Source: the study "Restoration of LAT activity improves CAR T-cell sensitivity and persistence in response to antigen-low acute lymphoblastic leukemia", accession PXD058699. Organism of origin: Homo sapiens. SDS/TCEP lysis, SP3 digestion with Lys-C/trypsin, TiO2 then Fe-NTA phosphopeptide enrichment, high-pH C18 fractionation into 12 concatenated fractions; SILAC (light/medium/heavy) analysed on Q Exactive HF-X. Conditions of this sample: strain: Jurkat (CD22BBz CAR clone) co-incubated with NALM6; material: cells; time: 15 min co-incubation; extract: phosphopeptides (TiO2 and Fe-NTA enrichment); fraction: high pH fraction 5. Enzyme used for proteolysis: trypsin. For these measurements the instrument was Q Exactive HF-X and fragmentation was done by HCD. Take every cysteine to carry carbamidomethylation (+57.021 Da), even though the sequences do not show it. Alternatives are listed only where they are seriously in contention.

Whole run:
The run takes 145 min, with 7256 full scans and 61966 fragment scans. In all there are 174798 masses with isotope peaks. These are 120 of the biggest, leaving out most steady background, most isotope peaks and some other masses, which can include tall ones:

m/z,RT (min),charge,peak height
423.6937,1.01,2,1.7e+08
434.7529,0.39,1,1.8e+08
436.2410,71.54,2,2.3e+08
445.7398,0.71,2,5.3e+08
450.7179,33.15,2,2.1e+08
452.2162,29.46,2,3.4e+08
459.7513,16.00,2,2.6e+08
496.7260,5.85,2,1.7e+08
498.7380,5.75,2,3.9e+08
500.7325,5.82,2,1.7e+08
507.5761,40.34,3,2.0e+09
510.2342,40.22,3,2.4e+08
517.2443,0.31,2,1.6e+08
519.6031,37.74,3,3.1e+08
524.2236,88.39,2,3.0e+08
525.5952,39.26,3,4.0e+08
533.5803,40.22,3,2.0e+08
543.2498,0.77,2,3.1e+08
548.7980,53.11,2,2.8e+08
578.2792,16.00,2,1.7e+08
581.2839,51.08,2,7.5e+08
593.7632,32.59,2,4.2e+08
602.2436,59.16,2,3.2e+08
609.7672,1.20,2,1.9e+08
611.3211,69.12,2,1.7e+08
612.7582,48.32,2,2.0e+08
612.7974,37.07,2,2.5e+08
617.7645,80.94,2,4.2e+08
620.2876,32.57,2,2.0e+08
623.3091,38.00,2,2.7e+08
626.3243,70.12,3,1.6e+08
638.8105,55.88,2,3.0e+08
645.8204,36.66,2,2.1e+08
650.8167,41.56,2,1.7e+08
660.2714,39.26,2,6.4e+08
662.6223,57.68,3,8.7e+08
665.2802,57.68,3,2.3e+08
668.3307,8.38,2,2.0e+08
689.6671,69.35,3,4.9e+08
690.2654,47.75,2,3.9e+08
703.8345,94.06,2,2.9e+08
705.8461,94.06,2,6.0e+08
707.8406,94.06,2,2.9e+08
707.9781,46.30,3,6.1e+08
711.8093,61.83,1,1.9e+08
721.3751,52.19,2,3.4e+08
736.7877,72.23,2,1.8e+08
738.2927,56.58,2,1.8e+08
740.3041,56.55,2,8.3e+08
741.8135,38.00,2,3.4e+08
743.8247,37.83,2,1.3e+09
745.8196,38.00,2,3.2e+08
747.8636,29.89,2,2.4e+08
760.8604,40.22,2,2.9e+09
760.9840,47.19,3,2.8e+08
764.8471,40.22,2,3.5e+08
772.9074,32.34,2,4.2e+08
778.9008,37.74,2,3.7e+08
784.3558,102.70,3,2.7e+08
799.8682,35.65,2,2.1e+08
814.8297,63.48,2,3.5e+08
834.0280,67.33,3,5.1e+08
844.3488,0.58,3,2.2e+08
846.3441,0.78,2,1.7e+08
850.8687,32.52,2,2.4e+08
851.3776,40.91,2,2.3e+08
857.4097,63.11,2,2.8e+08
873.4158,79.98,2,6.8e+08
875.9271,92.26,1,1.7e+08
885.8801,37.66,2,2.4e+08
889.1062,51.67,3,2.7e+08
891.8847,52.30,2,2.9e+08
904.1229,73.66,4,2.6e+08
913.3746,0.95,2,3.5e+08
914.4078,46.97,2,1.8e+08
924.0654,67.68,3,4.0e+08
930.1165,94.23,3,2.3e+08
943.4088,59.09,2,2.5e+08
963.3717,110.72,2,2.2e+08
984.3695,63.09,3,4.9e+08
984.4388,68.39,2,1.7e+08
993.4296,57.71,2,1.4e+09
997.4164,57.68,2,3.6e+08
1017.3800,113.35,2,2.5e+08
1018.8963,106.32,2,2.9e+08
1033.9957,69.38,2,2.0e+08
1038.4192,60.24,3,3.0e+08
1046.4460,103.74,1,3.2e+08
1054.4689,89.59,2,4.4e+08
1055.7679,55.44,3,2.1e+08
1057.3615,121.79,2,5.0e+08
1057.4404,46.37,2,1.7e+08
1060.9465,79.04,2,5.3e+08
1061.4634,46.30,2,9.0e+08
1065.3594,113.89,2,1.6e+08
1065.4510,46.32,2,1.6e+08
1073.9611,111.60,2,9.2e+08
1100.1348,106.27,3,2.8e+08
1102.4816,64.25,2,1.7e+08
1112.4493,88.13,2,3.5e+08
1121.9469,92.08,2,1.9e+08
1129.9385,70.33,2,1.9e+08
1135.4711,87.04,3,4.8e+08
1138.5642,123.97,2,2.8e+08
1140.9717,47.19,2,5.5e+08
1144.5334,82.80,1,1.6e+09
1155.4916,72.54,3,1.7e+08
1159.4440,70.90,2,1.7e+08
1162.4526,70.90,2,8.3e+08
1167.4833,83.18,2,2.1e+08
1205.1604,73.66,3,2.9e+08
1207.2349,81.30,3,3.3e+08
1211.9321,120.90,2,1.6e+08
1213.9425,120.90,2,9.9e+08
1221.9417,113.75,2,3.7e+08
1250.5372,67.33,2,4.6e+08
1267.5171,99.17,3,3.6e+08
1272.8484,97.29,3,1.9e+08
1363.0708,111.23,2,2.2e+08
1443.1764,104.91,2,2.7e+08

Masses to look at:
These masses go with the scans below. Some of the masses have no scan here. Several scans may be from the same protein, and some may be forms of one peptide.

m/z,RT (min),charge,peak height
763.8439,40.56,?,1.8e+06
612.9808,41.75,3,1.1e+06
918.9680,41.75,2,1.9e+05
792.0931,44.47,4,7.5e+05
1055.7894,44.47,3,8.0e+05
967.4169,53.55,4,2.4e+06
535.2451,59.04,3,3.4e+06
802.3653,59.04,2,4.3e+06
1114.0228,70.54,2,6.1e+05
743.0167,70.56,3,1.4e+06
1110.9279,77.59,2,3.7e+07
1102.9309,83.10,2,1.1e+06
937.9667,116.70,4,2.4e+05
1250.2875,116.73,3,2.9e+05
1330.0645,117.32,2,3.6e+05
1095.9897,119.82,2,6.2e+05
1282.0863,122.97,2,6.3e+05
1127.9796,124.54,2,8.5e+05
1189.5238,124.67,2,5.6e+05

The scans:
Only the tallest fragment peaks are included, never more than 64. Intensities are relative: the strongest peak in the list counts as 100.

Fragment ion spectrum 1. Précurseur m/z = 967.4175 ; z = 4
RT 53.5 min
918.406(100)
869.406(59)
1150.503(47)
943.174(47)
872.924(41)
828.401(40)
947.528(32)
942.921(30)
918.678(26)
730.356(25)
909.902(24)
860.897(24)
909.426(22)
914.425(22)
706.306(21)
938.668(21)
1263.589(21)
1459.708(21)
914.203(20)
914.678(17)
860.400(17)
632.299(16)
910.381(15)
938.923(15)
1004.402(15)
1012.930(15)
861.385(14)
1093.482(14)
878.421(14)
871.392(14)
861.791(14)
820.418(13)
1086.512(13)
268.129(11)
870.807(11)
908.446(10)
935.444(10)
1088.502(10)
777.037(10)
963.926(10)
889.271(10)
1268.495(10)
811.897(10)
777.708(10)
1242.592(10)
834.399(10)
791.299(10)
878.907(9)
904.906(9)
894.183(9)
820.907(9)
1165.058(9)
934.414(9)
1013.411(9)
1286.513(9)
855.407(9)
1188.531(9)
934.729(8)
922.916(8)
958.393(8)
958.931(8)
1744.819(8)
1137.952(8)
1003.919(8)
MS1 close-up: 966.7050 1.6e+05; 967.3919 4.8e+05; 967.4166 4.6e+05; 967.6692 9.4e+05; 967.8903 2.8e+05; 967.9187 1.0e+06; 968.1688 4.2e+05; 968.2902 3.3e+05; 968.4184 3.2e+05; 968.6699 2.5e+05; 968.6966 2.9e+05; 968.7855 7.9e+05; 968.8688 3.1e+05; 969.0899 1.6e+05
Annotation: y12++ 632.30, y6 706.31, y14++ 730.36, y24+++ 777.04, y26+++ 828.40, y7 834.40, y17++ 872.92, y18++ 908.45, precursor-H3PO4++++ 942.92, precursor-H3PO4++++ isotope 943.17, y11-CH4SO 1086.51, y10 1093.48, y11 1150.50, y24++ 1165.06, y12 1263.59, b11-H3PO4 1286.51, y14 1459.71
Possible peptides:
1. KTSIKS[+79.9663]HMS[+79.9663]GS[+79.9663]PGPGGSNTAPSTPVIGGSDKPGM[+15.9949]EEK | 15%
2. KTS[+79.9663]IKSHMS[+79.9663]GS[+79.9663]PGPGGSNTAPSTPVIGGSDKPGM[+15.9949]EEK | 15%
3. KTS[+79.9663]IKS[+79.9663]HMSGS[+79.9663]PGPGGSNTAPSTPVIGGSDKPGM[+15.9949]EEK | 10%
4. KT[+79.9663]SIKSHMS[+79.9663]GS[+79.9663]PGPGGSNTAPSTPVIGGSDKPGM[+15.9949]EEK | 5%
The fragments leave the site open.
Protein: Extended synaptotagmin-2 (ESYT2, A0FGR8), if the peptide is right

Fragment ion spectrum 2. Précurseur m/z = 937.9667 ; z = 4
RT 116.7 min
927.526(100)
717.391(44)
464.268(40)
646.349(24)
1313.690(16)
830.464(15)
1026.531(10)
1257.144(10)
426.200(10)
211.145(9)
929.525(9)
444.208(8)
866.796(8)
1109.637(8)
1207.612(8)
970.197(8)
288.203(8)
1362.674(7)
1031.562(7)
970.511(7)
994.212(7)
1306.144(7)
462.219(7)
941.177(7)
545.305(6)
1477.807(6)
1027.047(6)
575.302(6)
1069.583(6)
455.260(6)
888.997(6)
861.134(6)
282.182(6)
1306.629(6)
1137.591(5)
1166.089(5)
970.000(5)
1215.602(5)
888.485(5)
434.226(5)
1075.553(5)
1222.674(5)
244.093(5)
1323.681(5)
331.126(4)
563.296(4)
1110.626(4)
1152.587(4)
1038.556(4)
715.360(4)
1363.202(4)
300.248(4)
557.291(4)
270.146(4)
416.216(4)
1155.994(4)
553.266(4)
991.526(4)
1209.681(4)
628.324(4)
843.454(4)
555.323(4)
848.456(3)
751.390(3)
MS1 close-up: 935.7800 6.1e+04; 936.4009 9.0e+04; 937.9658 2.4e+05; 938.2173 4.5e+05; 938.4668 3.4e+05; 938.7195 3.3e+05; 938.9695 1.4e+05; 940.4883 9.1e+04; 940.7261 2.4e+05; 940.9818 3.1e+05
Annotation: internal-LP 211.15, b3-H2O 244.09, internal-PIA 282.18, y2 288.20, b4-H2O 331.13, a5 434.23, b5-H2O 444.21, y8-H2O++ 455.26, b5 462.22, y8++ 464.27, y4 545.31, y10-H3PO4++ 555.32, b6-H2O 557.29, b6 575.30, b7-H2O 628.32, b7 646.35, b8-H2O 715.36, y6 717.39, y7 830.46, y8 927.53, b21++ 1038.56, y10-H3PO4 1109.64, b12 1137.59, b24-H3PO4++ 1166.09, y10 1207.61, b26-H3PO4++ 1306.14, y23++ 1306.63, b14 1323.68, b27-H3PO4++ 1362.67
Possible peptides:
1. SSSSLLASPGHISVKEPTPSIAS[+79.9663]DIS[+79.9663]LPIATQELR | 40%
2. SSSSLLASPGHISVKEPT[+79.9663]PSIASDIS[+79.9663]LPIATQELR | 30%
3. SSSSLLASPGHISVKEPTPS[+79.9663]IASDIS[+79.9663]LPIATQELR | 10%
The fragments leave the site open.
Protein: Extended synaptotagmin-2 (ESYT2, A0FGR8)

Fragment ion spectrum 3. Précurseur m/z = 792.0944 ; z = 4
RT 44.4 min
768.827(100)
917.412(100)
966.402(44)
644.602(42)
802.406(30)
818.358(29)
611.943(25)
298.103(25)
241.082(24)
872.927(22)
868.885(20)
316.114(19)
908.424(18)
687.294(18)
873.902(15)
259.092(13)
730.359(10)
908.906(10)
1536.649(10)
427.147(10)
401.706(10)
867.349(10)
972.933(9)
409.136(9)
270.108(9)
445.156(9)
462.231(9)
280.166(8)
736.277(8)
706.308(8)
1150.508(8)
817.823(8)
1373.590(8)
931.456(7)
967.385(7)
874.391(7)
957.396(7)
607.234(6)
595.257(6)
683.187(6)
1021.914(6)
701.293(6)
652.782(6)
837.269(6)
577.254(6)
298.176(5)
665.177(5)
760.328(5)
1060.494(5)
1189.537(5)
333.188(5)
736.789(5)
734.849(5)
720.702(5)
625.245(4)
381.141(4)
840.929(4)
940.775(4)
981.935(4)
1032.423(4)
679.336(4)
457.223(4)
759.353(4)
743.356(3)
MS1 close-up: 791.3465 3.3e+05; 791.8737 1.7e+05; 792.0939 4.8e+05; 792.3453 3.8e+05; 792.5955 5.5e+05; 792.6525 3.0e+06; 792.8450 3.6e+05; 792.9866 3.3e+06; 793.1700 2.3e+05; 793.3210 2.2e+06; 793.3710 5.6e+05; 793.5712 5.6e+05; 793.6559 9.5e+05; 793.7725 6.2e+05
Annotation: b6-H2O 665.18, b6 683.19, y6 706.31, y14++ 730.36, b8 837.27, y17-CH4SO++ 840.93, y17++ 872.93, y11 1150.51
Possible peptides:
1. S[+79.9663]HM[+15.9949]SGSPGPGGSNTAPSTPVIGGSDKPGM[+15.9949]EEK | 30%
2. SHM[+15.9949]SGS[+79.9663]PGPGGSNTAPSTPVIGGSDKPGM[+15.9949]EEK | 20%
3. SHM[+15.9949]S[+79.9663]GSPGPGGSNTAPSTPVIGGSDKPGM[+15.9949]EEK | 10%
The fragments leave the site open.
Protein: Extended synaptotagmin-2 (ESYT2, A0FGR8), if the peptide is right

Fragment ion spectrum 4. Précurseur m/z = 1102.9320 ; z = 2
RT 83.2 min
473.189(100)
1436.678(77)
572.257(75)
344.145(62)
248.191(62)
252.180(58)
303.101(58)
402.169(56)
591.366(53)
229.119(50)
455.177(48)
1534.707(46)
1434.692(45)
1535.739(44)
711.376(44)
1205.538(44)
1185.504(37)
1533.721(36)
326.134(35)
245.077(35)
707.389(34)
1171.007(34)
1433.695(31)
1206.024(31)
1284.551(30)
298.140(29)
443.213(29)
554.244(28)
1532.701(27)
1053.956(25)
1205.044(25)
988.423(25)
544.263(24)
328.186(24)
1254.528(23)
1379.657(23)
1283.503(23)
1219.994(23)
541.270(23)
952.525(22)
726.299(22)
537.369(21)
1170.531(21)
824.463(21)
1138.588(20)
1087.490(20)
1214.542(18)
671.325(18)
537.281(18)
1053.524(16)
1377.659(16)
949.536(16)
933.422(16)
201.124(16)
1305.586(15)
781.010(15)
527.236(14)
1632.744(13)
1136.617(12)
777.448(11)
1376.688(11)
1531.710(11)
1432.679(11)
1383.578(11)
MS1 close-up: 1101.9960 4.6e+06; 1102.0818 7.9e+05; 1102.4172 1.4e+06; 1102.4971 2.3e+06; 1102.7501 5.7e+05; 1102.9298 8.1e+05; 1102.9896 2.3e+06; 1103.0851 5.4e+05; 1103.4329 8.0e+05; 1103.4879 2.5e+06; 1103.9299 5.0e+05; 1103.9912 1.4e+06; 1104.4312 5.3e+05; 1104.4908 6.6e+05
Annotation: y5 591.37, y6 777.45, y17-H3PO4++ 988.42, precursor-H3PO4++ 1053.96
Possible peptides:
1. MPQDGS[+79.9663]DDEDEEWPTLEK[+4.0251] | 60%
Protein: Bystin (BYSL, Q13895), if the peptide is right

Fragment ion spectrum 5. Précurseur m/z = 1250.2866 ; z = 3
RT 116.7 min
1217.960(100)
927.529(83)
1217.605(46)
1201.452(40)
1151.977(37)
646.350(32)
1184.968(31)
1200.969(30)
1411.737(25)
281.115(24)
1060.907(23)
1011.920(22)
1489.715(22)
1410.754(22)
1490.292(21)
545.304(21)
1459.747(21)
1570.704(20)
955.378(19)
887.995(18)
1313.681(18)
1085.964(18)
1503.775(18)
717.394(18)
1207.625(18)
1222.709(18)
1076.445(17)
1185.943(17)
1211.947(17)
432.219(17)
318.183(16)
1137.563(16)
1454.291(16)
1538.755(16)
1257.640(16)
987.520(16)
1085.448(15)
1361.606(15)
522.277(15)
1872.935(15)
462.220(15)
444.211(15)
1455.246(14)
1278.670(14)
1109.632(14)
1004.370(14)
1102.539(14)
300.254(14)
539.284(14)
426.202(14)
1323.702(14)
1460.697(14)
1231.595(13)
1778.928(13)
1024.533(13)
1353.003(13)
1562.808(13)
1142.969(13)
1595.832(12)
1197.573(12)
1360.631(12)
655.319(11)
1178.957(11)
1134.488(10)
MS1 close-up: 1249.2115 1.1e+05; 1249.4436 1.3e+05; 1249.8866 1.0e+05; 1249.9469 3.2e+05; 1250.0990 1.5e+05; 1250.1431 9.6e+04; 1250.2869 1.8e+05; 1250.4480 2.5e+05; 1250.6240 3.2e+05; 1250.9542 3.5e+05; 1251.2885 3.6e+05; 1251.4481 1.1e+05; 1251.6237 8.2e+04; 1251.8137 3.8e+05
Annotation: b5-H2O 444.21, b5 462.22, y4 545.30, b7 646.35, y6 717.39, y8 927.53, y18-H3PO4++ 987.52, y10-H3PO4 1109.63, y10 1207.63, precursor-H3PO4+++ 1217.61, y11-H3PO4 1222.71, y23-H3PO4++ 1257.64, b14 1323.70, y27-H3PO4++ 1459.75, b16-H2O 1562.81, b18 1778.93, y17-H3PO4 1872.94
Possible peptides:
1. SSSSLLASPGHISVKEPTPSIAS[+79.9663]DIS[+79.9663]LPIATQELR | 55%
2. SSSSLLASPGHISVKEPTPS[+79.9663]IASDIS[+79.9663]LPIATQELR | 20%
3. SSSSLLASPGHISVKEPT[+79.9663]PSIASDIS[+79.9663]LPIATQELR | 5%
4. SSSSLLAS[+79.9663]PGHISVKEPTPSIASDIS[+79.9663]LPIATQELR | 5%
The fragments leave the site open.
Protein: Extended synaptotagmin-2 (ESYT2, A0FGR8)

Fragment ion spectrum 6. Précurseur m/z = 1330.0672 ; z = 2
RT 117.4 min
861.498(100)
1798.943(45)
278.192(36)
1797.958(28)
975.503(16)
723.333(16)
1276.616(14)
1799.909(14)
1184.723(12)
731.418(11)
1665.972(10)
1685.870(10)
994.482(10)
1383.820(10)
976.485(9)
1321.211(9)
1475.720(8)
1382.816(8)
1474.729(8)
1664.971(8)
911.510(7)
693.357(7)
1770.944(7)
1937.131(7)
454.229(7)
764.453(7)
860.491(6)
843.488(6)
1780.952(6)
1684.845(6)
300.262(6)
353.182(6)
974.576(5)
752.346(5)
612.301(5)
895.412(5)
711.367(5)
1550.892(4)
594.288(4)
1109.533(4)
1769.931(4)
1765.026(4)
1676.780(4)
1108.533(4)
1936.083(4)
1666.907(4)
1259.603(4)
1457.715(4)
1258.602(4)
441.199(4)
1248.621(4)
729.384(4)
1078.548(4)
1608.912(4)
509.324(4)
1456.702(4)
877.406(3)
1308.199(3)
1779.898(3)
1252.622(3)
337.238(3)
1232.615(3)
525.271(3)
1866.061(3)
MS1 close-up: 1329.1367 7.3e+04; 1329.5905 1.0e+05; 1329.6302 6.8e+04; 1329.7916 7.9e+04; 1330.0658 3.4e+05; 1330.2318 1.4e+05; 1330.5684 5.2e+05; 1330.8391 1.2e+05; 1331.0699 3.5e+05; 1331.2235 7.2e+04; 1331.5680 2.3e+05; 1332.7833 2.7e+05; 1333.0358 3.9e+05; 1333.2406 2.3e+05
Annotation: y2 278.19, b4-NH3 441.20, y12++ 723.33, y6 731.42, y8-CH4SO 911.51, y8 975.50, y11-H3PO4 1248.62
Possible peptides:
1. QTEVET[+79.9663]VMSEVS[+79.9663]GFPM[+15.9949]PQLDPR[+6.0201] | 30%
2. QT[+79.9663]EVETVMSEVS[+79.9663]GFPM[+15.9949]PQLDPR[+6.0201] | 10%
The fragments leave the site open.
Protein: Bystin (BYSL, Q13895), if the peptide is right

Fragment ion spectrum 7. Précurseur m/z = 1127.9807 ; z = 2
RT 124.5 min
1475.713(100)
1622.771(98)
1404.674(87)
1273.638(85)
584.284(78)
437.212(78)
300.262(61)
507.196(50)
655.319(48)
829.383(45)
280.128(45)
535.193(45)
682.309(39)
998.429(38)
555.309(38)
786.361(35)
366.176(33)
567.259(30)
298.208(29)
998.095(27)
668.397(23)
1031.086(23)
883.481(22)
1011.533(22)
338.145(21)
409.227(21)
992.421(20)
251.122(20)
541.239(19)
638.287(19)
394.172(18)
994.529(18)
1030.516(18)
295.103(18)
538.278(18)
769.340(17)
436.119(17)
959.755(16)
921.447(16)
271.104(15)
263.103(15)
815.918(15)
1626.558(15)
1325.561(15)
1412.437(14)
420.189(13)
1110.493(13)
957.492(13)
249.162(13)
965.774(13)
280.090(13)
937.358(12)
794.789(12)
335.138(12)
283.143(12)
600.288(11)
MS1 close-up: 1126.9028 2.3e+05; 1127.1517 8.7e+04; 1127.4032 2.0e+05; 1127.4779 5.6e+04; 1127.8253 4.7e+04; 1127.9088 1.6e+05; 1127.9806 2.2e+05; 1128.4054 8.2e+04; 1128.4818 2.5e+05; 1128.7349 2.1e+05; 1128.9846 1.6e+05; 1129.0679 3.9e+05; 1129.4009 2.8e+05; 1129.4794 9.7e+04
Annotation: y2 298.21, b4-H3PO4 436.12, b5-H3PO4 535.19, y4-NH3 538.28, y4 555.31, y5 668.40, y7 883.48, y8-NH3 994.53, y8 1011.53, y10 1273.64, y11 1404.67, y12 1475.71, y13 1622.77
Possible peptides:
1. AT[+79.9663]S[+79.9663]NVFAMFDQSQIQEFK[+4.0251] | 99%
Protein: Myosin regulatory light polypeptide 9 (MYL9, P24844) (or a close relative)

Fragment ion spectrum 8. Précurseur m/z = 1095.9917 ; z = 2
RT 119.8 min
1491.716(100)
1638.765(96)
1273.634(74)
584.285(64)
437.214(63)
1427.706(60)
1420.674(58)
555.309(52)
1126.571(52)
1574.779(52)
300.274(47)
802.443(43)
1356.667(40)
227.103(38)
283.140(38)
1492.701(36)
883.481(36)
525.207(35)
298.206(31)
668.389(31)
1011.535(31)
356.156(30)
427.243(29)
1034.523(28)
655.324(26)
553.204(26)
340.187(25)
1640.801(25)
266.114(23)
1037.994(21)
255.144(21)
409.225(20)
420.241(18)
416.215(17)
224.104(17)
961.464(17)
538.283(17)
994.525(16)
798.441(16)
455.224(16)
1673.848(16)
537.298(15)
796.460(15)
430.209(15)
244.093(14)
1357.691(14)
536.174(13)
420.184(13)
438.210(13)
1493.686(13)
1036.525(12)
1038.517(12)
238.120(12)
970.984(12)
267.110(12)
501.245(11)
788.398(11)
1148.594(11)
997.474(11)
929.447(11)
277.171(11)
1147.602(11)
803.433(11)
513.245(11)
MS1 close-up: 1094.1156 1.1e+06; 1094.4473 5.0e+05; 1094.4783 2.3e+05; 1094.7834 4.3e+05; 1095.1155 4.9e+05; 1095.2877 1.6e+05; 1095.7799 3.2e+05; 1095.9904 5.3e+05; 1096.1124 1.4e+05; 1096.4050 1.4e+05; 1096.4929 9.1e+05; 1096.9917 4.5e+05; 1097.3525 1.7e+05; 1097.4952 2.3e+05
Against scan 7, this peptide measures about 63.98 Da lighter. Recurring here: that scan's y2, y4, y5, y7, y8 and y10.
Annotation: internal-DQ 244.09, y2 298.21, b4-H3PO4 356.16, y3 427.24, b5-H3PO4 455.22, a5 525.21, b5-NH3 536.17, y4-H2O 537.30, y4-NH3 538.28, b5 553.20, y4 555.31, y5 668.39, y6 796.46, y7 883.48, y8-NH3 994.53, y8 1011.54, y9 1126.57, y10 1273.63, y11-CH4SO 1356.67, y11 1420.67, y12-CH4SO 1427.71, y12 1491.72, y13-CH4SO 1574.78, y13 1638.77, y14-CH4SO 1673.85
Possible peptides:
1. ATS[+79.9663]NVFAM[+15.9949]FDQSQIQEFK[+4.0251] | 70%
2. AT[+79.9663]SNVFAM[+15.9949]FDQSQIQEFK[+4.0251] | 30%
The fragments leave the site open.
Protein: Myosin regulatory light polypeptide 9 (MYL9, P24844) (or a close relative)

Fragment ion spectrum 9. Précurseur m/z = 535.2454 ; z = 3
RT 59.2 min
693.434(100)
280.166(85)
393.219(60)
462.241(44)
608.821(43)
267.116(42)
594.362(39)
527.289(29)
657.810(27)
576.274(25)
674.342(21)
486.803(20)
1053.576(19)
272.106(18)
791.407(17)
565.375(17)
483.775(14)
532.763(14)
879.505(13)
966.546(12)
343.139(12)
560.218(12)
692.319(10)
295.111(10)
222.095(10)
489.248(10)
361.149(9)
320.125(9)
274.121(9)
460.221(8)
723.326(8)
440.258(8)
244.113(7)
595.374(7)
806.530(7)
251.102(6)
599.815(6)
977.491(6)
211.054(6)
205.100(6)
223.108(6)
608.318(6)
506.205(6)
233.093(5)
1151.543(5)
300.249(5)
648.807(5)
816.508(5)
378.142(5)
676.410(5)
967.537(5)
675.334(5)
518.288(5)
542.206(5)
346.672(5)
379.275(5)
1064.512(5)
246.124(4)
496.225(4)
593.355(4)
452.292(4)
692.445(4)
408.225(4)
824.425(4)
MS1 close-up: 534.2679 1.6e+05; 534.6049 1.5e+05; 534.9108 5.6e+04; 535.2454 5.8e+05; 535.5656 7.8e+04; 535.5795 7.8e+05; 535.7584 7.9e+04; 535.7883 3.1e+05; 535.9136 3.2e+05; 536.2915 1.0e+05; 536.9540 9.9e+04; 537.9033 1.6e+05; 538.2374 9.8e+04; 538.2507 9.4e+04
Annotation: internal-TM-CO 205.10, internal-YS-CO 223.11, internal-TM 233.09, internal-SW-CO 246.12, internal-YS 251.10, internal-MY-CO 267.12, b3-H2O 272.11, internal-SW 274.12, internal-MY 295.11, internal-SSW-H2O 343.14, y5++ 346.67, internal-SSW 361.15, y3 393.22, y7-H3PO4++ 440.26, internal-SSWV 460.22, y4-H3PO4 462.24, y8-H3PO4++ 483.78, y7++ 489.25, y9-H3PO4++ 527.29, y8++ 532.76, y4-H2O 542.21, y4 560.22, y9++ 576.27, y5-H3PO4 594.36, y10-H3PO4++ 608.82, y10-H2O++ 648.81, y10++ 657.81, y11-H3PO4++ 674.34, y6-H3PO4 693.43, y11++ 723.33, y6 791.41, y7-H3PO4 879.51, y8-H3PO4 966.55, y7 977.49, y9-H3PO4 1053.58, y8 1064.51, y9 1151.54
Possible peptides:
1. GTMYSSWVK[+4.0251]S[+79.9663]PDR[+6.0201] | 99%
Protein: Inactive histone-lysine N-methyltransferase 2E (KMT2E, Q8IZD2)

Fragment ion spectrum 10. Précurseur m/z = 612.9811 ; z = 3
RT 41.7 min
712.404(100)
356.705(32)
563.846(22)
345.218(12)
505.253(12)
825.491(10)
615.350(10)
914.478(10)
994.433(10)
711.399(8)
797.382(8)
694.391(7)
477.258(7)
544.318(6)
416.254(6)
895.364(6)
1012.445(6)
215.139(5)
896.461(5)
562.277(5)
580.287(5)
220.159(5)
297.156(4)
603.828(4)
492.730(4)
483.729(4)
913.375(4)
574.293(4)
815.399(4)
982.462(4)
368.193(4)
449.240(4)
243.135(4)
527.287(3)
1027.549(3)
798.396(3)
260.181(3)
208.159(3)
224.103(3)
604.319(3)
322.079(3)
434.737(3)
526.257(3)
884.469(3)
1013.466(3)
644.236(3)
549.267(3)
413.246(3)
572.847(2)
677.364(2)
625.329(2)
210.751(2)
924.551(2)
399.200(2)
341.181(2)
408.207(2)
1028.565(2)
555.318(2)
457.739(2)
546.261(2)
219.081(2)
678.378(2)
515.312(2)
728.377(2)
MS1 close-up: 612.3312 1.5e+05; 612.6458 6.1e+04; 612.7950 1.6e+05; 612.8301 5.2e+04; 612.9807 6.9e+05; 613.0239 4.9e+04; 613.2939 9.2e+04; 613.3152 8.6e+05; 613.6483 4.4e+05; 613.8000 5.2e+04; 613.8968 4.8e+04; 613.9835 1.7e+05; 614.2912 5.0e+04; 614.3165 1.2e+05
Annotation: y2 208.16, b2 219.08, internal-SK[+4.0251] 220.16, internal-PAQ 297.16, internal-PGS[+79.9663] 322.08, internal-PGSV 341.18, y3 345.22, y7++ 356.71, internal-PAQA 368.19, b9-H3PO4++ 408.21, y8++ 413.25, y4 416.25, b10-H3PO4++ 457.74, internal-PAQAH 505.25, y5-NH3 527.29, y5 544.32, internal-PAQAHG 562.28, b6-H3PO4 574.29, y6 615.35, y7 712.40, b8-H3PO4 728.38, b16++ 815.40, y8 825.49, b9-H2O 895.36, b9 913.38, b10-H3PO4 914.48, y9 924.55, b10-H2O 994.43, b10 1012.45, b11-H3PO4 1027.55
Possible peptides:
1. MSK[+4.0251]PGS[+79.9663]PGSVIPAQAHGK[+4.0251] | 90%
Protein: Inactive histone-lysine N-methyltransferase 2E (KMT2E, Q8IZD2)

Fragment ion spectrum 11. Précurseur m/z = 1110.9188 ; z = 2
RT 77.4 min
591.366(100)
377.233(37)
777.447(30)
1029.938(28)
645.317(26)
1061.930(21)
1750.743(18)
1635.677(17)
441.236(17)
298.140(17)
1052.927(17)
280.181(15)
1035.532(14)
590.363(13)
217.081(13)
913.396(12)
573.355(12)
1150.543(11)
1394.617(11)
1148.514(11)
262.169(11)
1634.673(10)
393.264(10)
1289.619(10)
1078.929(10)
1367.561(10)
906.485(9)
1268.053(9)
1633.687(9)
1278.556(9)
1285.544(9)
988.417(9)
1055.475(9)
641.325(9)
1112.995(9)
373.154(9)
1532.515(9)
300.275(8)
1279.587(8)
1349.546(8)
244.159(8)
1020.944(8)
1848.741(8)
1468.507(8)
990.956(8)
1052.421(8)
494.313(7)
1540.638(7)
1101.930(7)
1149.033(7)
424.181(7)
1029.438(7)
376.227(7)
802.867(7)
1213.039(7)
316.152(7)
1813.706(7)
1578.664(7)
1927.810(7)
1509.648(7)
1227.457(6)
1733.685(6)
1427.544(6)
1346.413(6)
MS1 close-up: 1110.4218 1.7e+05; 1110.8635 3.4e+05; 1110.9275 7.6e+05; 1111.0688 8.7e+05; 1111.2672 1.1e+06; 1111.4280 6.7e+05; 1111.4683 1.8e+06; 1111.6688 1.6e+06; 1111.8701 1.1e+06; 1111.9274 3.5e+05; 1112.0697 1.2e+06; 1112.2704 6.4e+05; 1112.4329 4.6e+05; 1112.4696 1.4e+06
Annotation: y2-H2O 262.17, y2 280.18, b3 373.15, y3 393.26, b4-CH4SO 424.18, internal-PTLE 441.24, y4 494.31, y5-H2O 573.36, y5 591.37, y6 777.45, y7 906.49, y17-H3PO4++ 988.42, y8 1035.53, precursor-H3PO4++ 1061.93, precursor-CH4SO++ 1078.93, precursor-H2O++ 1101.93, y9 1150.54, y10 1279.59, b12-H3PO4 1346.41, y11 1394.62, y12 1509.65, b13-H3PO4 1532.52, y13-H3PO4 1578.66, y14-H3PO4 1635.68, y14 1733.69, y15-H3PO4 1750.74
Possible peptides:
1. M[+15.9949]PQDGS[+79.9663]DDEDEEWPTLEK[+4.0251] | 90%
Protein: Bystin (BYSL, Q13895)

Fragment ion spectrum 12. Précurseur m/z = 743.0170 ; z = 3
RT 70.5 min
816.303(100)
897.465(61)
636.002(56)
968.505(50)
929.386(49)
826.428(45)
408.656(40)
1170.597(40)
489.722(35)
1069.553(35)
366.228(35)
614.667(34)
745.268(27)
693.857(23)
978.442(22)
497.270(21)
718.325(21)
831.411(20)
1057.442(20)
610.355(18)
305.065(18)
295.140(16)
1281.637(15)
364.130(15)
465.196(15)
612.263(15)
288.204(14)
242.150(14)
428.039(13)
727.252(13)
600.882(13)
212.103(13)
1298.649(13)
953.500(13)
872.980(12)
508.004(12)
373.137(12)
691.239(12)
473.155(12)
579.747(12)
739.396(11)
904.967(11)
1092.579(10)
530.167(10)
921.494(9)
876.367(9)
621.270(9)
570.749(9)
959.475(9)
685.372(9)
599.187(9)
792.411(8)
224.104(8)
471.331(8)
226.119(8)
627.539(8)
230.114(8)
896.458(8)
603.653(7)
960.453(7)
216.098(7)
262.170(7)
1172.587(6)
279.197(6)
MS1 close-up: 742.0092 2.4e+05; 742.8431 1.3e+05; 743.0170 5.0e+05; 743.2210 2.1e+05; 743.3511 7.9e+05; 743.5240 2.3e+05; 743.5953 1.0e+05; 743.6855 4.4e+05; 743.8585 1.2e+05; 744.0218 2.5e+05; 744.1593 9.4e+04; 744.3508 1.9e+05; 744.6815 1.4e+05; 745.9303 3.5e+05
Annotation: internal-QT-H2O 212.10, internal-SQ 216.10, internal-PAG 226.12, internal-QT 230.11, internal-LQ 242.15, y2-NH3 262.17, y2 279.20, b2 305.07, b7-H2O++ 364.13, y3 366.23, b7++ 373.14, b8++ 408.66, b9++ 465.20, b4 473.16, y4 497.27, b11-H2O++ 570.75, b11++ 579.75, y5 610.36, b12-H2O++ 621.27, b8-H3PO4 718.33, b7-H2O 727.25, y6 739.40, b7 745.27, b8 816.30, y7 826.43, b9-H3PO4 831.41, y8 897.47, b9 929.39, b10-H3PO4 959.48, y9 968.51, b10 1057.44, y10 1069.55, y11 1170.60, y12-NH3 1281.64, y12 1298.65
Possible peptides:
1. HS[+79.9663]PAGSQALQTTAASELMSQK[+4.0251] | 99%
Protein: NF-X1-type zinc finger protein NFXL1 (NFXL1, Q6ZNB6)

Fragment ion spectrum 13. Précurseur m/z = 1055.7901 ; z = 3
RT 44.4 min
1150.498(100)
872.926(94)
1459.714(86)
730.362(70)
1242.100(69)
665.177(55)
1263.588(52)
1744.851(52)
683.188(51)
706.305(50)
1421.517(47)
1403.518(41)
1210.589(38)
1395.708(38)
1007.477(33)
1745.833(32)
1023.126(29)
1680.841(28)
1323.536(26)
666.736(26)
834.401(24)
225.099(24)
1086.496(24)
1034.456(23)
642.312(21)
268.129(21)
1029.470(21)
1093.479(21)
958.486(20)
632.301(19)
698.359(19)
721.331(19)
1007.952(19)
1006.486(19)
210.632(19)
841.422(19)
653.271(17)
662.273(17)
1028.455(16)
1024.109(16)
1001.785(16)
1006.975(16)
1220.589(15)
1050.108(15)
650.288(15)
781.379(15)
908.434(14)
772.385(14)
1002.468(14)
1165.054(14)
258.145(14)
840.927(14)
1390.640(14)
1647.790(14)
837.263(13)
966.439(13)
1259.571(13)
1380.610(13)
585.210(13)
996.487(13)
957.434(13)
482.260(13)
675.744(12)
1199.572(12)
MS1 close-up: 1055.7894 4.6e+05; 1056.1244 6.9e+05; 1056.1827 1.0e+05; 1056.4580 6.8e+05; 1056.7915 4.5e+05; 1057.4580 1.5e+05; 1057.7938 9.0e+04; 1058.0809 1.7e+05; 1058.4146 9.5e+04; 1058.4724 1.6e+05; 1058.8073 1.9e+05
Annotation: b2 225.10, y2-H2O 258.15, internal-PSTPV 482.26, b6-H3PO4 585.21, y12++ 632.30, y6-CH4SO 642.31, b15-H3PO4++ 662.27, b6-H2O 665.18, b14-H2O++ 666.74, b14++ 675.74, b6 683.19, y14-CH4SO++ 698.36, y6 706.31, y14++ 730.36, y7 834.40, b8 837.26, y17-CH4SO++ 840.93, y17-CH4SO++ isotope 841.42, y17++ 872.93, y18++ 908.43, y20-H2O++ 1006.98, y20-NH3++ 1007.48, precursor-H3PO4+++ 1023.13, precursor-CH4SO+++ 1034.46, precursor-NH3+++ 1050.11, y10 1093.48, y11 1150.50, y24++ 1165.05, y26++ 1242.10, y12 1263.59, b15-H3PO4 1323.54, y14-CH4SO 1395.71, b15-H2O 1403.52, b15 1421.52, y14 1459.71, y16 1647.79, y17-CH4SO 1680.84, y17 1744.85
Possible peptides:
1. SHM[+15.9949]S[+79.9663]GSPGPGGSNTAPSTPVIGGSDKPGM[+15.9949]EEK | 65%
2. SHM[+15.9949]SGS[+79.9663]PGPGGSNTAPSTPVIGGSDKPGM[+15.9949]EEK | 20%
The fragments leave the site open.
Protein: Extended synaptotagmin-2 (ESYT2, A0FGR8)

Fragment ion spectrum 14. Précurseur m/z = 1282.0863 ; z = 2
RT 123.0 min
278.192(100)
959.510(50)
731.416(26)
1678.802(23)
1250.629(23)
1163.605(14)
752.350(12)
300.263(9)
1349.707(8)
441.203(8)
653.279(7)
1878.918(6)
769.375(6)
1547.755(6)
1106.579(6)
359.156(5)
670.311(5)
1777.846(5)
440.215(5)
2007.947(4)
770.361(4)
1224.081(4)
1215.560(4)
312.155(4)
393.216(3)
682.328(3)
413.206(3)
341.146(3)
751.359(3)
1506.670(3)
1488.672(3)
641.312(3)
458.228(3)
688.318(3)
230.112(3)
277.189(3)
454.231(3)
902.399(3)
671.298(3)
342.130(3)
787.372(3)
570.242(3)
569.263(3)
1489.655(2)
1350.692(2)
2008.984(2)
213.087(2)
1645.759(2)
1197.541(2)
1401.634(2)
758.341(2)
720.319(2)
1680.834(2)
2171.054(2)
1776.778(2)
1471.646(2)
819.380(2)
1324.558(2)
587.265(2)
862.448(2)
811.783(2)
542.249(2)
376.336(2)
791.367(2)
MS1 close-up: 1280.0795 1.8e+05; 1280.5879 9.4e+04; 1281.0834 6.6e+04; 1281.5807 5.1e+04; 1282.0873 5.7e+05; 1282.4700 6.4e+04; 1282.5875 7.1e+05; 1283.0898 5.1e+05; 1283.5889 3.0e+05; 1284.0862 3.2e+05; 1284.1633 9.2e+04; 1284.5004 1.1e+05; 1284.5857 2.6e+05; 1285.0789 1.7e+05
Annotation: b2-NH3 213.09, b2 230.11, y2 278.19, b3-H2O 341.15, b3-NH3 342.13, b3 359.16, y3 393.22, b4-H2O 440.22, b4-NH3 441.20, internal-PQLD 454.23, b4 458.23, b5-H2O 569.26, b5-NH3 570.24, b5 587.27, b6-H2O 670.31, b6-NH3 671.30, internal-PMPQLD 682.33, b6 688.32, y6 731.42, b7-H2O 769.38, b7-NH3 770.36, b7 787.37, y7 862.45, y8 959.51, y9 1106.58, y10 1163.61, b11-H3PO4 1215.56, y11 1250.63, y12 1349.71, b14-H3PO4 1506.67, y14-H3PO4 1547.76, y14 1645.76, y15-H3PO4 1678.80, y15 1776.78, y16-H3PO4 1777.85, y17-H3PO4 1878.92, y18-H3PO4 2007.95
Possible peptides:
1. QTEVETVMS[+79.9663]EVSGFPMPQLDPR[+6.0201] | 99%
Protein: Bystin (BYSL, Q13895)

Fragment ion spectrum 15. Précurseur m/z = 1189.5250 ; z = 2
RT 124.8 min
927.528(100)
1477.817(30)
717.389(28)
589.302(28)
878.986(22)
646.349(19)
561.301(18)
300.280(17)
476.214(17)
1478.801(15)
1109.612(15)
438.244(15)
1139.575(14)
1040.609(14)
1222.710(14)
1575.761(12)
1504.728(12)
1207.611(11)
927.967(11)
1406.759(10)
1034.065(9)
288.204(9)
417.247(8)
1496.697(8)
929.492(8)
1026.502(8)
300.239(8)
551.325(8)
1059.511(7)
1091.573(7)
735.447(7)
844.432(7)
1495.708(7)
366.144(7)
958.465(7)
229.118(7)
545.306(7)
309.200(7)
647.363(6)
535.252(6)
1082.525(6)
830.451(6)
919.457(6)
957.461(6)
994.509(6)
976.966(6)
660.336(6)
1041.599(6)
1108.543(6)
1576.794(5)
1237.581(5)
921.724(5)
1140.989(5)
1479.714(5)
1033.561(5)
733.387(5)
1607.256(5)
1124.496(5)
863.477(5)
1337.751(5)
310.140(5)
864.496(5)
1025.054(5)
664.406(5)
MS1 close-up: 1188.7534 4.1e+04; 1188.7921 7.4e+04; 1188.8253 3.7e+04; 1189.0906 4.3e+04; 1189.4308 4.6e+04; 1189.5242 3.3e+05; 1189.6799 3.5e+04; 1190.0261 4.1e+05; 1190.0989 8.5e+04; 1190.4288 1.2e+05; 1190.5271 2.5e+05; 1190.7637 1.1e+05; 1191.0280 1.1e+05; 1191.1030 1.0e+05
Annotation: y2 288.20, b3-H2O 310.14, y3 417.25, y4 545.31, y5 646.35, y6 717.39, y8 927.53, y17-H3PO4++ 976.97, y9 1040.61, y10 1207.61, y11-H3PO4 1222.71, y12-H3PO4 1337.75, y13-H3PO4 1504.73, y14-H3PO4 1575.76
Possible peptides:
1. EPTPS[+79.9663]IAS[+79.9663]DIS[+79.9663]LPIATQELR | 55%
2. EPT[+79.9663]PSIAS[+79.9663]DIS[+79.9663]LPIATQELR | 40%
The fragments leave the site open.
Protein: Extended synaptotagmin-2 (ESYT2, A0FGR8)

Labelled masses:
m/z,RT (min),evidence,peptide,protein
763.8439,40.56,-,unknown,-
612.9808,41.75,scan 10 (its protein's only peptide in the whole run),MSK[+4.0251]PGS[+79.9663]PGSVIPAQAHGK[+4.0251],KMT2E (rests on one peptide)
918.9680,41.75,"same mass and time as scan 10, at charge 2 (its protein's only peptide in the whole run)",MSK[+4.0251]PGS[+79.9663]PGSVIPAQAHGK[+4.0251],KMT2E (rests on one peptide)
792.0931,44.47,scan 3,S[+79.9663]HM[+15.9949]SGSPGPGGSNTAPSTPVIGGSDKPGM[+15.9949]EEK (only a guess),"ESYT2, if the peptide is right"
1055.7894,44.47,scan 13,SHM[+15.9949]S[+79.9663]GSPGPGGSNTAPSTPVIGGSDKPGM[+15.9949]EEK (site uncertain),ESYT2
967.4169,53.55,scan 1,KTSIKS[+79.9663]HMS[+79.9663]GS[+79.9663]PGPGGSNTAPSTPVIGGSDKPGM[+15.9949]EEK (only a guess),"ESYT2, if the peptide is right"
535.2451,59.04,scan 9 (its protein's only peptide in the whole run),GTMYSSWVK[+4.0251]S[+79.9663]PDR[+6.0201],KMT2E (rests on one peptide)
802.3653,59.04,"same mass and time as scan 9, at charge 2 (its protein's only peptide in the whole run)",GTMYSSWVK[+4.0251]S[+79.9663]PDR[+6.0201],KMT2E (rests on one peptide)
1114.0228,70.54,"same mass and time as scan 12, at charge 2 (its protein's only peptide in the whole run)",HS[+79.9663]PAGSQALQTTAASELMSQK[+4.0251],NFXL1 (rests on one peptide)
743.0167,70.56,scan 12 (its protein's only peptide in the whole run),HS[+79.9663]PAGSQALQTTAASELMSQK[+4.0251],NFXL1 (rests on one peptide)
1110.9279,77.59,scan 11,M[+15.9949]PQDGS[+79.9663]DDEDEEWPTLEK[+4.0251],BYSL
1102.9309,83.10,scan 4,MPQDGS[+79.9663]DDEDEEWPTLEK[+4.0251] (uncertain),"BYSL, if the peptide is right"
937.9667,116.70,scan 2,SSSSLLASPGHISVKEPTPSIAS[+79.9663]DIS[+79.9663]LPIATQELR (site uncertain),ESYT2
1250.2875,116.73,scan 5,SSSSLLASPGHISVKEPTPSIAS[+79.9663]DIS[+79.9663]LPIATQELR (site uncertain),ESYT2
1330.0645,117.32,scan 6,QTEVET[+79.9663]VMSEVS[+79.9663]GFPM[+15.9949]PQLDPR[+6.0201] (only a guess),"BYSL, if the peptide is right"
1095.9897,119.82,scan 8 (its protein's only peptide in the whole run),ATS[+79.9663]NVFAM[+15.9949]FDQSQIQEFK[+4.0251] (site uncertain),MYL9 (or a close relative) (rests on one peptide)
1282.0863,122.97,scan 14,QTEVETVMS[+79.9663]EVSGFPMPQLDPR[+6.0201],BYSL
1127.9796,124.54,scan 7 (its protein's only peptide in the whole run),AT[+79.9663]S[+79.9663]NVFAMFDQSQIQEFK[+4.0251],MYL9 (or a close relative) (rests on one peptide)
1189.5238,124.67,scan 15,EPTPS[+79.9663]IAS[+79.9663]DIS[+79.9663]LPIATQELR (site uncertain),ESYT2

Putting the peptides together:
- Scans 2, 5, 13 and 15: 3 peptides of Extended synaptotagmin-2 (ESYT2, A0FGR8). These scans cover residues 688-719 and 736-770 of its 921 residues. Scans 1 and 3 may belong here too.
- Scans 9 and 10: 2 peptides of Inactive histone-lysine N-methyltransferase 2E (KMT2E, Q8IZD2). These scans cover residues 1061-1073 and 1354-1371 of its 1858 residues.
- Scans 11 and 14: 2 peptides of Bystin (BYSL, Q13895). These scans cover residues 93-110 and 159-180 of its 437 residues. Scans 4 and 6 may belong here too.